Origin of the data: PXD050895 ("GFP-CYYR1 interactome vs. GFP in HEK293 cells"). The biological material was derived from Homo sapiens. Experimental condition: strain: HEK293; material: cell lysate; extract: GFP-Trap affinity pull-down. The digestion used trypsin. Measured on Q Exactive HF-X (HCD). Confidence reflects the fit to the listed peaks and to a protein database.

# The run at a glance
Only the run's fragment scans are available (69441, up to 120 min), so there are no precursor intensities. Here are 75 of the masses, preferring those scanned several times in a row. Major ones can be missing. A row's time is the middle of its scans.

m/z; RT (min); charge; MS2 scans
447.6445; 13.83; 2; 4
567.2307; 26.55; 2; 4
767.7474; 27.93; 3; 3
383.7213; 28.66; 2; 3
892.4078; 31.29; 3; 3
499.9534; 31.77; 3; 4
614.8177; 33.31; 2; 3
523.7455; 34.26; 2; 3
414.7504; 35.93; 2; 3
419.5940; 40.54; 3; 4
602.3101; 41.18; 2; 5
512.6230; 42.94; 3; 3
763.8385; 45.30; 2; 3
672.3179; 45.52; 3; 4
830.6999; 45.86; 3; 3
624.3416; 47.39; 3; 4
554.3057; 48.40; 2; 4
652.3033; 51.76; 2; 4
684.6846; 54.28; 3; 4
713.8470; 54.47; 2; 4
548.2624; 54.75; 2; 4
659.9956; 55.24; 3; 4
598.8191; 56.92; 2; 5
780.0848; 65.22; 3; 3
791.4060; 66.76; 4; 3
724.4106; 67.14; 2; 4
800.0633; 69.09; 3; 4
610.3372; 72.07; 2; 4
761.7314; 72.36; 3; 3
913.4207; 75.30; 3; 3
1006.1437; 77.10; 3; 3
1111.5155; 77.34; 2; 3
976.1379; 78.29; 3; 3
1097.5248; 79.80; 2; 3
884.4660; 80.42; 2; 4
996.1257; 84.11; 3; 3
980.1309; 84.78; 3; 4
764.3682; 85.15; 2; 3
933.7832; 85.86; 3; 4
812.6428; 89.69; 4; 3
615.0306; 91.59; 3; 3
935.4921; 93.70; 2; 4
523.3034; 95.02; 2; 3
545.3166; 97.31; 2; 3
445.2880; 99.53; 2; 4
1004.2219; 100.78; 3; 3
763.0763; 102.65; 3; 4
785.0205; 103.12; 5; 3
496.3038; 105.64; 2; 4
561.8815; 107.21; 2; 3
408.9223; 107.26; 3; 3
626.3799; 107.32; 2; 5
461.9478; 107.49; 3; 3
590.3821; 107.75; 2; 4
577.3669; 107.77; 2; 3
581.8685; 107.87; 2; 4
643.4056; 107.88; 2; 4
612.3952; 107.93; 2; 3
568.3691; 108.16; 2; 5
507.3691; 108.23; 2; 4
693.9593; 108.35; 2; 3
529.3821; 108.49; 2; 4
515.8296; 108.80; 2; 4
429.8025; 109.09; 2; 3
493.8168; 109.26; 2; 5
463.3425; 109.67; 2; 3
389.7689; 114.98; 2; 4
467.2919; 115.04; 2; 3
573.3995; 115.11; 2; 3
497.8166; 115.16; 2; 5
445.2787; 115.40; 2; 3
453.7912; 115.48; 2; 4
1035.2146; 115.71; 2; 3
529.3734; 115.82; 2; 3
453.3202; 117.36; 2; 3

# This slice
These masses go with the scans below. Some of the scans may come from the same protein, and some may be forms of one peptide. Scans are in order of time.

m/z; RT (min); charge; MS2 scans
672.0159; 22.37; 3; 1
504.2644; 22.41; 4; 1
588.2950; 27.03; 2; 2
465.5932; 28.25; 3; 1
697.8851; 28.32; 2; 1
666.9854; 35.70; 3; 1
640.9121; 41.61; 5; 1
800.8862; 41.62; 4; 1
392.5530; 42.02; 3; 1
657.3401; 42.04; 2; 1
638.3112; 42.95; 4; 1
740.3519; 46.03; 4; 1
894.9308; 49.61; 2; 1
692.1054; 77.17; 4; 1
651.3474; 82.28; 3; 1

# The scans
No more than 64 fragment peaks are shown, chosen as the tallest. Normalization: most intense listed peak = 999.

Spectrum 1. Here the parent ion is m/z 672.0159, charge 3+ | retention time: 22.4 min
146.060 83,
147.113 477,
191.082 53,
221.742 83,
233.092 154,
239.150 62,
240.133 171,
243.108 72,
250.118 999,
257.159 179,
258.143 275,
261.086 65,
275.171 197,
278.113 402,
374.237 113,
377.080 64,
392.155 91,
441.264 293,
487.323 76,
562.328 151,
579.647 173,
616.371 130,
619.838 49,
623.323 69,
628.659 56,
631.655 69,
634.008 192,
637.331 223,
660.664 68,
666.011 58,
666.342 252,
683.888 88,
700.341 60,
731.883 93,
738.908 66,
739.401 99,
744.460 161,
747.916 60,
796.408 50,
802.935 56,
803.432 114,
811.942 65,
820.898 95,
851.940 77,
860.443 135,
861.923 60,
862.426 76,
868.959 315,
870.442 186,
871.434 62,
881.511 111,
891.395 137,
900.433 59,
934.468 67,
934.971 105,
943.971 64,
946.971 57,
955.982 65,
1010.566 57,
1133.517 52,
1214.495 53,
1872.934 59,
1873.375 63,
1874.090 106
Fragment matches: 147.11 is y1 +K, 275.17 is y2 +Q, 374.24 is y3 +V, 487.32 is y4 +L, 616.37 is y5 +E, 744.46 is y6 +K, 881.51 is y7 +H, 441.26 is y7^2+, 1010.57 is y8 +E, 562.33 is y9^2+ +I, 619.84 is y10^2+ +D, 683.89 is y11^2+ +K, 747.92 is y12^2+ +Q, 811.94 is y13^2+ +Q, 868.96 is y14^2+ +N, 579.65 is y14^3+, 278.11 is b2 +NY, 392.16 is b3 +N, 891.40 is b7, 1133.52 is b9 +IE, 820.90 is b13^2+, 870.44 is b14^2+ +V, 934.47 is b15^2+ +Q, 257.16 is y2-H2O, 258.14 is y2-NH3, 738.91 is y12-H2O^2+, 739.40 is y12-NH3^2+, 802.94 is y13-H2O^2+, 803.43 is y13-NH3^2+, 860.44 is y14-NH3^2+, 261.09 is b2-NH3, 861.92 is b14-NH3^2+, 250.12 is a2, 666.01 is p-H2O^3+, 666.34 is p-NH3^3+, 243.11 is internal NQ, 862.43 is b14-NH3^2+ isotope, 934.97 is b15^2+ isotope
Peptide: NYNQQKDIEHKELVQK (confidence 99%)
Protein: Golgin subfamily A member 4 (GOLGA4, Q13439)

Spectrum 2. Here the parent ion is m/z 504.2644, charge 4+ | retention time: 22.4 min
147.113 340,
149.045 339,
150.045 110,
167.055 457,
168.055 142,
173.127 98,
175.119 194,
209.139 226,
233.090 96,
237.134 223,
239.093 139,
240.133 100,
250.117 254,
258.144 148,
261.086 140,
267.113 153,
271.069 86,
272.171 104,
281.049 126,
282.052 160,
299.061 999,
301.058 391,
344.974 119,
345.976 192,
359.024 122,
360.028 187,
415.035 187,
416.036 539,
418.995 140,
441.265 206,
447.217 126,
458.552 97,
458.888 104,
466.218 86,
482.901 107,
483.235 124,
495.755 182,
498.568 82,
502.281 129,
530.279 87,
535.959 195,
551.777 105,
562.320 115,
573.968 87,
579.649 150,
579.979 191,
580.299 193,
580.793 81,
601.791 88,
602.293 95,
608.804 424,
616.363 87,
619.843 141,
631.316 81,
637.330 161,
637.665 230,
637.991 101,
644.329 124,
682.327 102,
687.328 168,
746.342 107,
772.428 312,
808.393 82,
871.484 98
Same neutral mass as scan 1, at another charge and at about the same time. Shared peaks include scan 1's y1, y5, y7^2+, y9^2+, y10^2+ and y14^3+.
Fragment matches: 147.11 is y1 +K, 616.36 is y5, 441.27 is y7^2+ +HK, 562.32 is y9^2+ +IE, 619.84 is y10^2+ +D, 579.65 is y14^3+, 258.14 is y2-NH3, 261.09 is b2-NH3, 250.12 is a2, 579.98 is y14^3+ isotope
Peptide: NYNQQKDIEHKELVQK (confidence 90%)
Protein: Golgin subfamily A member 4 (GOLGA4, Q13439)

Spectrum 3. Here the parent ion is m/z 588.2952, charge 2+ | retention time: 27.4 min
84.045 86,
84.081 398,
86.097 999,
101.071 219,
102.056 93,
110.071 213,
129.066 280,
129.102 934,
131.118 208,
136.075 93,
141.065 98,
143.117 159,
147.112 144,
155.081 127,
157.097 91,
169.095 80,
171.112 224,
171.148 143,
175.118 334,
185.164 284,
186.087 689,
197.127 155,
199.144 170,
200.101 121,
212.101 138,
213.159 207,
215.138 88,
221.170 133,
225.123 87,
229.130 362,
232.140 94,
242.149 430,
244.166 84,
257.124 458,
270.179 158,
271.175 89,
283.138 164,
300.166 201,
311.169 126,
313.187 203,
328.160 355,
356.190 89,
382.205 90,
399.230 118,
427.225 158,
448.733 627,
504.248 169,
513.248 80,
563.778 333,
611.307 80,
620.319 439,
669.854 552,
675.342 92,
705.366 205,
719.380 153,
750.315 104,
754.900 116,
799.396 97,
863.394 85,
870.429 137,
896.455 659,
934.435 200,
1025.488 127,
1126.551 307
Fragment matches: 175.12 is y1 +R, 232.14 is y2 +G, 750.32 is y6, 863.39 is y7 +L, 934.44 is y8 +A, 242.15 is b2 +LQ, 313.19 is b3 +A, 225.12 is b2-NH3, 84.05 is imm(Q-NH3), 86.10 is imm(L/I), 101.07 is imm(Q)
Peptide: LQALQQM(+15.99)DGR (confidence 99%)
Protein: Golgin subfamily A member 4 (GOLGA4, Q13439)
Looks chimeric with: AGGAAVVITEPEHTKER (3+, m/z 588.98): 129.07 is b2, 186.09 is b3, 257.12 is b4, 328.16 is b5, 896.46 is y7, 1126.55 is y9

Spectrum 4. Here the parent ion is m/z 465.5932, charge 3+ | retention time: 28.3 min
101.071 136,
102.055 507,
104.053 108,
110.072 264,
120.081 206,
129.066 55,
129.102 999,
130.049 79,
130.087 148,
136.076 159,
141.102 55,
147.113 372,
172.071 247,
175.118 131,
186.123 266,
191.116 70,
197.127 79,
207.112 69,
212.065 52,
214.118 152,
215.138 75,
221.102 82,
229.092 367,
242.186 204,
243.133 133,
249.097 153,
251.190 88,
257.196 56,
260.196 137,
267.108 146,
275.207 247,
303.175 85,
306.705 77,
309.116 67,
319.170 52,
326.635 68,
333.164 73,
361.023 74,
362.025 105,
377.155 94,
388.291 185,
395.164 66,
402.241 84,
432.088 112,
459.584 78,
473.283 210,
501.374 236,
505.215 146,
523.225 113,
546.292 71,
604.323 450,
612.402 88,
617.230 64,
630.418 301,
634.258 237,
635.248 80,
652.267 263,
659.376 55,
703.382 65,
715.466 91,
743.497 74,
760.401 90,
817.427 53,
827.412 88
Fragment matches: 147.11 is y1 +K, 275.21 is y2 +K, 388.29 is y3 +L, 501.37 is y4 +I, 251.19 is y4^2+, 630.42 is y5 +E, 743.50 is y6 +L, 267.11 is b2 +EH, 395.16 is b3 +Q, 523.23 is b4 +Q, 652.27 is b5 +E, 326.64 is b5^2+, 129.10 is y1-H2O, 130.09 is y1-NH3, 257.20 is y2-H2O, 612.40 is y5-H2O, 306.71 is y5-H2O^2+, 249.10 is b2-H2O, 377.16 is b3-H2O, 505.22 is b4-H2O, 634.26 is b5-H2O, 635.25 is b5-NH3, 102.06 is a1, 459.58 is p-H2O^3+, 215.14 is internal EL-CO, 242.19 is internal LK, 243.13 is internal EL, 101.07 is imm(Q), 110.07 is imm(H)
Peptide: EHQQELEILKK (confidence 99%)
Protein: Golgin subfamily A member 4 (GOLGA4, Q13439)

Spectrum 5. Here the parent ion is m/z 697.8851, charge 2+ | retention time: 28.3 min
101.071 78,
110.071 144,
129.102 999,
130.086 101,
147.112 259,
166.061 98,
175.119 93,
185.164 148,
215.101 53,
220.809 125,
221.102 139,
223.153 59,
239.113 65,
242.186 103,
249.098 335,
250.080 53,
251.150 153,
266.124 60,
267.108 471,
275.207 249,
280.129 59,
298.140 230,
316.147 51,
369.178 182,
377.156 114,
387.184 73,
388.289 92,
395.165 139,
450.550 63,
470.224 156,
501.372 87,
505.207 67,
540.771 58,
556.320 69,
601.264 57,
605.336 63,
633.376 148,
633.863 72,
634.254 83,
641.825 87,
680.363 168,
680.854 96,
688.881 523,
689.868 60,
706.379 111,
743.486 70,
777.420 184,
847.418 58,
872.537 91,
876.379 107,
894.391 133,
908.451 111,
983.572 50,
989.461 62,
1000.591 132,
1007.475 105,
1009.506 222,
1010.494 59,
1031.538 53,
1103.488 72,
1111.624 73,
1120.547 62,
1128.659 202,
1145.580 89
The same neutral mass as scan 4, in a different charge state and at about the same time. Recurring here: scan 4's b2, b3, y1, y2, y3, y4 and y6.
Fragment matches: 147.11 is y1 +K, 275.21 is y2 +K, 388.29 is y3 +L, 501.37 is y4 +I, 743.49 is y6 +LE, 872.54 is y7 +E, 1000.59 is y8 +Q, 1128.66 is y9 +Q, 267.11 is b2 +EH, 395.17 is b3 +Q, 894.39 is b7, 1007.48 is b8 +I, 1120.55 is b9 +L, 129.10 is y1-H2O, 130.09 is y1-NH3, 983.57 is y8-NH3, 1111.62 is y9-NH3, 556.32 is y9-NH3^2+, 249.10 is b2-H2O, 377.16 is b3-H2O, 505.21 is b4-H2O, 634.25 is b5-H2O, 876.38 is b7-H2O, 989.46 is b8-H2O, 239.11 is a2, 688.88 is p-H2O^2+, 242.19 is internal LK, 266.12 is internal HQ, 101.07 is imm(Q), 110.07 is imm(H)
Peptide: EHQQELEILKK (confidence 99%)
Protein: Golgin subfamily A member 4 (GOLGA4, Q13439)

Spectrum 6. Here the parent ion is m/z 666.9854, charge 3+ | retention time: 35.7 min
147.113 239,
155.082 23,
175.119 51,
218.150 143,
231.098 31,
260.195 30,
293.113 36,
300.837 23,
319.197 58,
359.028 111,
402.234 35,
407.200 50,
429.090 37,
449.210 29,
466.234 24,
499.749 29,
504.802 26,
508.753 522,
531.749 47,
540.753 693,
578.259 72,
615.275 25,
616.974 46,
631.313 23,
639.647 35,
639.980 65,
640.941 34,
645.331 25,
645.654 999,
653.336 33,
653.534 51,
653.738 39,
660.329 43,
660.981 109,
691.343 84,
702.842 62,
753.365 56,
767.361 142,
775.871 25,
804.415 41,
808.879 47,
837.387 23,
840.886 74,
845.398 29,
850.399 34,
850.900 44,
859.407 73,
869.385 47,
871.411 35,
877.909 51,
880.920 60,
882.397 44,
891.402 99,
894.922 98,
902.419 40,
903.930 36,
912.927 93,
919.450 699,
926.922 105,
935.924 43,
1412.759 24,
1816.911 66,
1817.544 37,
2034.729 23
Fragment matches: 147.11 is y1 +K, 218.15 is y2 +A, 319.20 is y3 +T, 466.23 is y4 +M(+15.99), 540.75 is y9^2+, 775.87 is y13^2+, 449.21 is b3 +RYE, 578.26 is b4 +E, 691.34 is b5 +I, 804.42 is b6 +L, 919.45 is b7 +D, 702.84 is b11^2+, 767.36 is b12^2+ +E, 840.89 is b13^2+ +M(+15.99), 891.40 is b14^2+ +T, 926.92 is b15^2+ +A, 402.23 is y4-CH4SO, 508.75 is y9-CH4SO^2+, 531.75 is y9-H2O^2+, 912.93 is y15-H2O^2+, 902.42 is b7-NH3, 882.40 is b14-H2O^2+, 645.65 is p-CH4SO^3+, 660.98 is p-H2O^3+, 293.11 is internal YE
Peptide: RYEEILDAREEEM(+15.99)TAK (confidence 99%)
Protein: Golgin subfamily A member 4 (GOLGA4, Q13439)

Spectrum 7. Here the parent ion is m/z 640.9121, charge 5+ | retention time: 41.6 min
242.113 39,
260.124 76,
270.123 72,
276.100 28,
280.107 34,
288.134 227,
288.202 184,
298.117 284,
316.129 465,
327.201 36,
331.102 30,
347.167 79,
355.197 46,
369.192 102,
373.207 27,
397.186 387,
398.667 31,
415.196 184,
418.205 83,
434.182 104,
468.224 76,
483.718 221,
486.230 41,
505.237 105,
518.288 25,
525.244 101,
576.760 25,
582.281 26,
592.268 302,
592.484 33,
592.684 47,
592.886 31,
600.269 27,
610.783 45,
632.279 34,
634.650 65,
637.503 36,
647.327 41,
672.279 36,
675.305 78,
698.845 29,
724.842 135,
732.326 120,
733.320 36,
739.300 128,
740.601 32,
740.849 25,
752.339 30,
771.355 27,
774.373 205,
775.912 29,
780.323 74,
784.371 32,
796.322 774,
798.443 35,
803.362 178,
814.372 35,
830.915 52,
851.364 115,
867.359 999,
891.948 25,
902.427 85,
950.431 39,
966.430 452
Fragment matches: 518.29 is y4, 647.33 is y5 +E, 698.85 is y11^2+, 592.48 is y25^5+, 752.34 is b13^2+, 771.36 is b20^3+, 814.37 is b21^3+ +E, 637.50 is p-NH3^5+, 592.68 is y25^5+ isotope, 592.89 is y25^5+ 2nd isotope
Peptide: LEHAEAKQHEDQSMIGHLQEELEEKNK (confidence 60%)
Protein: Golgin subfamily A member 4 (GOLGA4, Q13439), if the peptide is right

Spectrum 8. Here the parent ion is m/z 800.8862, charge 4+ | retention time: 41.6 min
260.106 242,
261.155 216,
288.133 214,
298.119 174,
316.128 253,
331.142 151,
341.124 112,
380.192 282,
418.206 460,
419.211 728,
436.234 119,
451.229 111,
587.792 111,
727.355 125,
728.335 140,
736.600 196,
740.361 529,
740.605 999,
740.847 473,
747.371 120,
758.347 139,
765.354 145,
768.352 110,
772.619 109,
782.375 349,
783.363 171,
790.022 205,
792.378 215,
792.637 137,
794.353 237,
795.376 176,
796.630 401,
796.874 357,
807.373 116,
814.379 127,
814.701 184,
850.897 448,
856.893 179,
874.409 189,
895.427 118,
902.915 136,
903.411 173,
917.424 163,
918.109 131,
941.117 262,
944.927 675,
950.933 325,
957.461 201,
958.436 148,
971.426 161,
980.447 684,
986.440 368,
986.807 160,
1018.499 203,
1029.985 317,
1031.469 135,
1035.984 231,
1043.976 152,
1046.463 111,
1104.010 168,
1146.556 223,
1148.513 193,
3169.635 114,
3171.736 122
Fragment matches: 261.16 is y2 +NK, 1018.50 is y8, 1146.56 is y9 +Q, 727.36 is y12^2+ +GHL, 765.35 is y19^3+, 917.42 is y23^3+, 941.12 is y24^3+ +A, 986.81 is y25^3+ +H, 772.62 is y26^4+ +E, 380.19 is b3 +LEH, 451.23 is b4 +A, 874.41 is b15^2+, 902.92 is b16^2+ +G, 728.34 is b19^3+ +HLQ, 814.38 is b21^3+ +EE, 436.23 is y7-H2O^2+, 796.63 is p-NH3^4+, 796.87 is p-NH3^4+ isotope, 903.41 is b16^2+ isotope
Peptide: LEHAEAKQHEDQSMIGHLQEELEEKNK (confidence 90%)
Protein: Golgin subfamily A member 4 (GOLGA4, Q13439)

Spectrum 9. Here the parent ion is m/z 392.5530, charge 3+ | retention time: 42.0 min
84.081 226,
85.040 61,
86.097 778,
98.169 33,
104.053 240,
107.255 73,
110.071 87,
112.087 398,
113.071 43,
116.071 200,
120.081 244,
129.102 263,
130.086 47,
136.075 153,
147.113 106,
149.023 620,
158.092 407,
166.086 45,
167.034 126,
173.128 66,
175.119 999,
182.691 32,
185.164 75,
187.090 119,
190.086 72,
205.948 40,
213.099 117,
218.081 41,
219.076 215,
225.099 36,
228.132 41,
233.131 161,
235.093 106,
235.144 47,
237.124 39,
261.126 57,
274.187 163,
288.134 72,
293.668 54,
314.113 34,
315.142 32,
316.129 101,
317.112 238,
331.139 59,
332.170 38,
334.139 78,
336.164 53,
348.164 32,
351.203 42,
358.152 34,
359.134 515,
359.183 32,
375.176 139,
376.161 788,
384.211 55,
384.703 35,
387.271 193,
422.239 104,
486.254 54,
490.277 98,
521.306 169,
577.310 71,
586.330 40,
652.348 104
Fragment matches: 175.12 is y1 +R, 274.19 is y2 +V, 387.27 is y3 +L, 490.28 is y4 +C, 577.31 is y5 +S, 158.09 is y1-NH3, 486.25 is internal KELD, 84.08 is imm(K-NH3), 86.10 is imm(L/I), 112.09 is imm(R-NH3)
Peptide: IKELDSCLVR (confidence 99%)
Protein: Golgin subfamily A member 4 (GOLGA4, Q13439)
Looks chimeric with: MMVAGFK (2+, m/z 392.20): 147.11 is y1, 351.20 is y3, 422.24 is y4, 521.31 is y5, 652.35 is y6

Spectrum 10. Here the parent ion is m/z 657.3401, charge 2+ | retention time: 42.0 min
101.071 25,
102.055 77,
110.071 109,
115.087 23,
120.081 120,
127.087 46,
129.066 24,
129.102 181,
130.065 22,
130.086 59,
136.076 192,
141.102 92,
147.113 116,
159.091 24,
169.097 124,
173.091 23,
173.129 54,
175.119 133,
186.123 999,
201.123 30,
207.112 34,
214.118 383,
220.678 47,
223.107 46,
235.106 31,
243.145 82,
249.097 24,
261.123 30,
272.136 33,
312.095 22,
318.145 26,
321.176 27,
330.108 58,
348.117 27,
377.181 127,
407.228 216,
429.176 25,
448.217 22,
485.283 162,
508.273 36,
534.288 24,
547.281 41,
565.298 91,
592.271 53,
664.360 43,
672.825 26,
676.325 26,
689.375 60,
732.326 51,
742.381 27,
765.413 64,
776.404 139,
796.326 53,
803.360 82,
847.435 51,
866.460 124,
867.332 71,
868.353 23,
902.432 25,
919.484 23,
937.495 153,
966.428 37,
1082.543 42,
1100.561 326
Fragment matches: 147.11 is y1 +K, 407.23 is y3 +PY, 508.27 is y4 +T, 565.30 is y5 +G, 664.36 is y6 +V, 765.41 is y7 +T, 866.46 is y8 +T, 937.50 is y9 +A, 1100.56 is y10 +Y, 214.12 is b2 +NV, 377.18 is b3 +Y, 448.22 is b4 +A, 129.10 is y1-H2O, 130.09 is y1-NH3, 547.28 is y5-H2O, 919.48 is y9-H2O, 1082.54 is y10-H2O, 186.12 is a2, 173.09 is internal AT, 173.13 is internal TV-CO, 201.12 is internal TV, 207.11 is internal YA-CO, 235.11 is internal YA, 261.12 is internal PY, 136.08 is imm(Y)
Peptide: NVYATTVGTPYK (confidence 99%)
Protein: Golgin subfamily A member 4 (GOLGA4, Q13439)

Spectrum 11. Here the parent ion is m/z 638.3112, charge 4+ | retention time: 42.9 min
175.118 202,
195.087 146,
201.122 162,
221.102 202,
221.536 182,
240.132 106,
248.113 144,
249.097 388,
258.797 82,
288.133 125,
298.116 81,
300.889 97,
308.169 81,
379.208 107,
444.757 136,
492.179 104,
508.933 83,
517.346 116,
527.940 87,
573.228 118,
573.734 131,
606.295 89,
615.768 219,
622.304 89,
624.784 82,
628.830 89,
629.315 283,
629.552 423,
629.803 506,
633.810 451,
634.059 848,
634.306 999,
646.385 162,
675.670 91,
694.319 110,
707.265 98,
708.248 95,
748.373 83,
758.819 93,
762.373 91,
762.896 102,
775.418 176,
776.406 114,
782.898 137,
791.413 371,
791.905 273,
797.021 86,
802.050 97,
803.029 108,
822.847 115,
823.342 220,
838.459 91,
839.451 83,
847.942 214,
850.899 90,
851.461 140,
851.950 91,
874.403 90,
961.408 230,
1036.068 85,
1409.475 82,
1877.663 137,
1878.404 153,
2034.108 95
Fragment matches: 517.35 is y4, 646.39 is y5 +E, 775.42 is y6 +E, 444.76 is y7^2+ +L, 762.90 is y12^2+, 508.93 is y12^3+, 791.41 is y13^2+ +G, 527.94 is y13^3+, 847.94 is y14^2+ +I, 762.37 is y19^3+, 606.30 is y20^4+ +H, 802.05 is b20^3+, 379.21 is y6-H2O^2+, 628.83 is y10-H2O^2+, 629.32 is y10-NH3^2+, 782.90 is y13-NH3^2+, 839.45 is y14-NH3^2+, 248.11 is b2-H2O, 249.10 is b2-NH3, 492.18 is b4-H2O, 707.27 is b6-H2O, 708.25 is b6-NH3, 573.23 is b10-H2O^2+, 573.73 is b10-NH3^2+, 694.32 is b12-NH3^2+, 758.82 is b13-NH3^2+, 822.85 is b14-H2O^2+, 823.34 is b14-NH3^2+, 633.81 is p-H2O^4+, 634.06 is p-NH3^4+, 195.09 is internal GH, 308.17 is internal IGH, 634.31 is p-NH3^4+ isotope
Peptide: QHEDQSMIGHLQEELEEKNKK (confidence 90%)
Protein: Golgin subfamily A member 4 (GOLGA4, Q13439)

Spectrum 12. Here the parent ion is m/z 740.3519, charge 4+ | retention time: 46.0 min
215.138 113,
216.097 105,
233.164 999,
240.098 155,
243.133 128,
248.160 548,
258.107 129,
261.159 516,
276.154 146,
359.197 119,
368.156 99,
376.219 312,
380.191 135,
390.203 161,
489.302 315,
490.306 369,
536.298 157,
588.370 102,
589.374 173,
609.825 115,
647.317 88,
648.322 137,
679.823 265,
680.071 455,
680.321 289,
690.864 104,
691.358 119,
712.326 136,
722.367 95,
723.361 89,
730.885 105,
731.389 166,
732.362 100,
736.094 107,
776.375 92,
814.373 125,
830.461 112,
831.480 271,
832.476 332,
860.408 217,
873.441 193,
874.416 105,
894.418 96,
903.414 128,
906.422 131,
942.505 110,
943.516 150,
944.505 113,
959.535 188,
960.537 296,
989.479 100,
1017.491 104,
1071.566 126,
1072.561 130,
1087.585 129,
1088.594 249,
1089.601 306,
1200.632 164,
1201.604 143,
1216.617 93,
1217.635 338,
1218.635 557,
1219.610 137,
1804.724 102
Against scan 8, this peptide measures about 242.14 Da lighter. The peaks in common include scan 8's b3, b15^2+ and b21^3+. Moved by the same mass, divided by the ion's charge: that scan's y8 to 776.38 (y6 here), y24^3+ to 860.41 (y22^3+ here).
Fragment matches: 276.15 is y2 +EK, 647.32 is y5 +ELE, 776.38 is y6 +E, 1017.49 is y8 +LQ, 860.41 is y22^3+, 679.82 is y23^4+ +H, 243.13 is b2 +LE, 380.19 is b3 +H, 390.20 is b7^2+, 874.42 is b15^2+, 814.37 is b21^3+, 894.42 is b16-NH3^2+, 215.14 is a2, 736.09 is p-NH3^4+, 680.07 is y23^4+ isotope, 680.32 is y23^4+ 2nd isotope
Peptide: LEHAEAKQHEDQSMIGHLQEELEEK (confidence 90%)
Protein: Golgin subfamily A member 4 (GOLGA4, Q13439)

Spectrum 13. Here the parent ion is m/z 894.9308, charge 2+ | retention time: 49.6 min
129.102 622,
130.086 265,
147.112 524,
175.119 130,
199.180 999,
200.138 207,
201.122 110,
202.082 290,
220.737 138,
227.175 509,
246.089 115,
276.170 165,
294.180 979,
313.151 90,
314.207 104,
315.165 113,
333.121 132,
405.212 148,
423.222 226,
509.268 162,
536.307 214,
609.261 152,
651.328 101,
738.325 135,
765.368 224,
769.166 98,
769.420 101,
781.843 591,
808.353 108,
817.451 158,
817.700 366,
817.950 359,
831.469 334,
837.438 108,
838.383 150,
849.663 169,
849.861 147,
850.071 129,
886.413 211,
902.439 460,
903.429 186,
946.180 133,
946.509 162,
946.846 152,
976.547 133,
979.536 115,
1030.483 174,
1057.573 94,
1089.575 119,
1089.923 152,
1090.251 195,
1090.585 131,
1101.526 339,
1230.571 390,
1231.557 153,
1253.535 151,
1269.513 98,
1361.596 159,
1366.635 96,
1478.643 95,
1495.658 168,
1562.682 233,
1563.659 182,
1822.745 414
Fragment matches: 147.11 is y1 +K, 294.18 is y2 +F, 423.22 is y3 +E, 536.31 is y4 +L, 651.33 is y5 +D, 765.37 is y6 +N, 902.44 is y7 +H, 1030.48 is y8 +Q, 1101.53 is y9 +A, 1230.57 is y10 +E, 1361.60 is y11 +M, 738.33 is y12^2+ +N, 1562.68 is y13 +S, 781.84 is y13^2+, 838.38 is y14^2+ +L, 227.18 is b2 +LL, 314.21 is b3 +S, 1253.54 is b11, 1366.64 is b12 +L, 1495.66 is b13 +E, 129.10 is y1-H2O, 130.09 is y1-NH3, 276.17 is y2-H2O, 405.21 is y3-H2O, 1478.64 is b13-NH3, 199.18 is a2, 886.41 is p-NH3^2+, 201.12 is internal LS, 202.08 is internal SN, 246.09 is internal NM, 315.17 is internal LSN, 333.12 is internal SNM
Peptide: LLSNMEAQHNDLEFK (confidence 99%)
Protein: Golgin subfamily A member 4 (GOLGA4, Q13439)

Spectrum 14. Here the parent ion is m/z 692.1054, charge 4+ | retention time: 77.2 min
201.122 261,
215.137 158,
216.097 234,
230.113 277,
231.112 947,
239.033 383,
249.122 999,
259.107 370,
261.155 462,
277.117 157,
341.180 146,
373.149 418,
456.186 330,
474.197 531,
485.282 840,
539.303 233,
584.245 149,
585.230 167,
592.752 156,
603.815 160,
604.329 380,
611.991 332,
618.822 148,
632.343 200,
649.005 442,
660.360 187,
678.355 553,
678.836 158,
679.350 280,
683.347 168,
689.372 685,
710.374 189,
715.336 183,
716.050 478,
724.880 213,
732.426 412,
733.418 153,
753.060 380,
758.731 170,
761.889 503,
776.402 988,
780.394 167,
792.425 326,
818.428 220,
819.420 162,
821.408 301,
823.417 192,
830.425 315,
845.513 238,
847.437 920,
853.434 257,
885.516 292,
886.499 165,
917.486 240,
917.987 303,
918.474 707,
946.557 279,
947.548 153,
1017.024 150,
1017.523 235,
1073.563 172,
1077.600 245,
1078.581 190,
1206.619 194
Fragment matches: 261.16 is y2 +NK, 604.33 is y5 +ETI, 732.43 is y6 +K, 845.51 is y7 +I, 946.56 is y8 +T, 1077.60 is y9 +M, 539.30 is y9^2+, 1206.62 is y10 +E, 603.82 is y10^2+, 660.36 is y11^2+ +L, 724.88 is y12^2+ +E, 853.43 is y14^2+ +EQ, 917.49 is y15^2+ +K, 611.99 is y15^3+, 1017.02 is y17^2+ +AQ, 678.36 is y17^3+, 1073.56 is y18^2+ +L, 716.05 is y18^3+, 758.73 is y19^3+ +Q, 792.43 is y20^3+ +T, 830.43 is y21^3+ +N, 277.12 is b2 +EF, 780.39 is b13^2+, 259.11 is b2-H2O, 373.15 is b3-H2O, 474.20 is b4-H2O, 715.34 is b6-H2O, 249.12 is a2, 215.14 is internal TI, 216.10 is internal NT, 230.11 is internal TQ, 917.99 is y15^2+ isotope, 1017.52 is y17^2+ isotope
Peptide: EFNTQLAQKEQELEMTIKETINK (confidence 99%)
Protein: Golgin subfamily A member 4 (GOLGA4, Q13439)

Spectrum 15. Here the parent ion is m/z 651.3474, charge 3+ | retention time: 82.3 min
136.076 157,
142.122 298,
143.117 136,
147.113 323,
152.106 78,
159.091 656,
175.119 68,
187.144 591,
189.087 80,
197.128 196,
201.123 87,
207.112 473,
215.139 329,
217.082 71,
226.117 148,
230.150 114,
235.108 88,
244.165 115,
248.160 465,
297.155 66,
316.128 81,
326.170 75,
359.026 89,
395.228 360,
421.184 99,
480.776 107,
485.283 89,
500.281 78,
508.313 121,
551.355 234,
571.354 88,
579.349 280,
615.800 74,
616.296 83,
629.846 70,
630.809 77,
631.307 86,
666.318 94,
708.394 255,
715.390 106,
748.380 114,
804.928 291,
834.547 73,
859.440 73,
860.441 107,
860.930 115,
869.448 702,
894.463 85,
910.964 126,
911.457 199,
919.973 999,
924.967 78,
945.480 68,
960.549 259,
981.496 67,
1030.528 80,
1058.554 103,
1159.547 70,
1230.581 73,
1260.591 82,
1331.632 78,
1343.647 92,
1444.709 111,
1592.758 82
Fragment matches: 147.11 is y1 +K, 248.16 is y2 +T, 395.23 is y3 +F, 508.31 is y4 +L, 579.35 is y5 +A, 708.39 is y6 +E, 894.46 is y7 +W, 981.50 is y8 +S, 748.38 is y12^2+, 804.93 is y13^2+ +L, 869.45 is y14^2+ +E, 919.97 is y15^2+ +T, 215.14 is b2 +IT, 1058.55 is b9, 1444.71 is b12 +WEA, 230.15 is y2-H2O, 860.44 is y14-H2O^2+, 860.93 is y14-NH3^2+, 910.96 is y15-H2O^2+, 911.46 is y15-NH3^2+, 197.13 is b2-H2O, 326.17 is b3-H2O, 187.14 is a2, 316.13 is internal WE, 500.28 is internal TELR, 159.09 is imm(W)
Peptide: ITELRPFNSWEALFTK (confidence 99%)
Protein: SWI/SNF-related matrix-associated actin-dependent regulator of chromatin subfamily A containing DEAD/H box 1 (SMARCAD1, Q9H4L7)

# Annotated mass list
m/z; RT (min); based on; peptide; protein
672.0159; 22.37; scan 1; NYNQQKDIEHKELVQK; GOLGA4
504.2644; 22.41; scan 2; NYNQQKDIEHKELVQK; GOLGA4
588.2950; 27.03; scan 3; LQALQQM(+15.99)DGR; GOLGA4
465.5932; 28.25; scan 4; EHQQELEILKK; GOLGA4
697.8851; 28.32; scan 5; EHQQELEILKK; GOLGA4
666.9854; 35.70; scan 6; RYEEILDAREEEM(+15.99)TAK; GOLGA4
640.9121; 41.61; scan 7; LEHAEAKQHEDQSMIGHLQEELEEKNK (uncertain); GOLGA4, if the peptide is right
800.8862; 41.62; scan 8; LEHAEAKQHEDQSMIGHLQEELEEKNK; GOLGA4
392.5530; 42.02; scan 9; IKELDSCLVR; GOLGA4
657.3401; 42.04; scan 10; NVYATTVGTPYK; GOLGA4
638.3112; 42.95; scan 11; QHEDQSMIGHLQEELEEKNKK; GOLGA4
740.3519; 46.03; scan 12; LEHAEAKQHEDQSMIGHLQEELEEK; GOLGA4
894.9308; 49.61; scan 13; LLSNMEAQHNDLEFK; GOLGA4
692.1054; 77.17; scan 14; EFNTQLAQKEQELEMTIKETINK; GOLGA4
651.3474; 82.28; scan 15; ITELRPFNSWEALFTK; SMARCAD1

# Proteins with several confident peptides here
- Scans 1, 2, 3, 4, 5, 6, 8, 9, 10, 11, 12, 13 and 14: 11 peptides of Golgin subfamily A member 4 (GOLGA4, Q13439). These scans cover residues 1550-1565, 1780-1807, 1856-1865, 1884-1893, 1917-1931, 1959-1969, 2000-2022, 2058-2073 and 2146-2157 of its 2230 residues. Scan 7 may belong here too.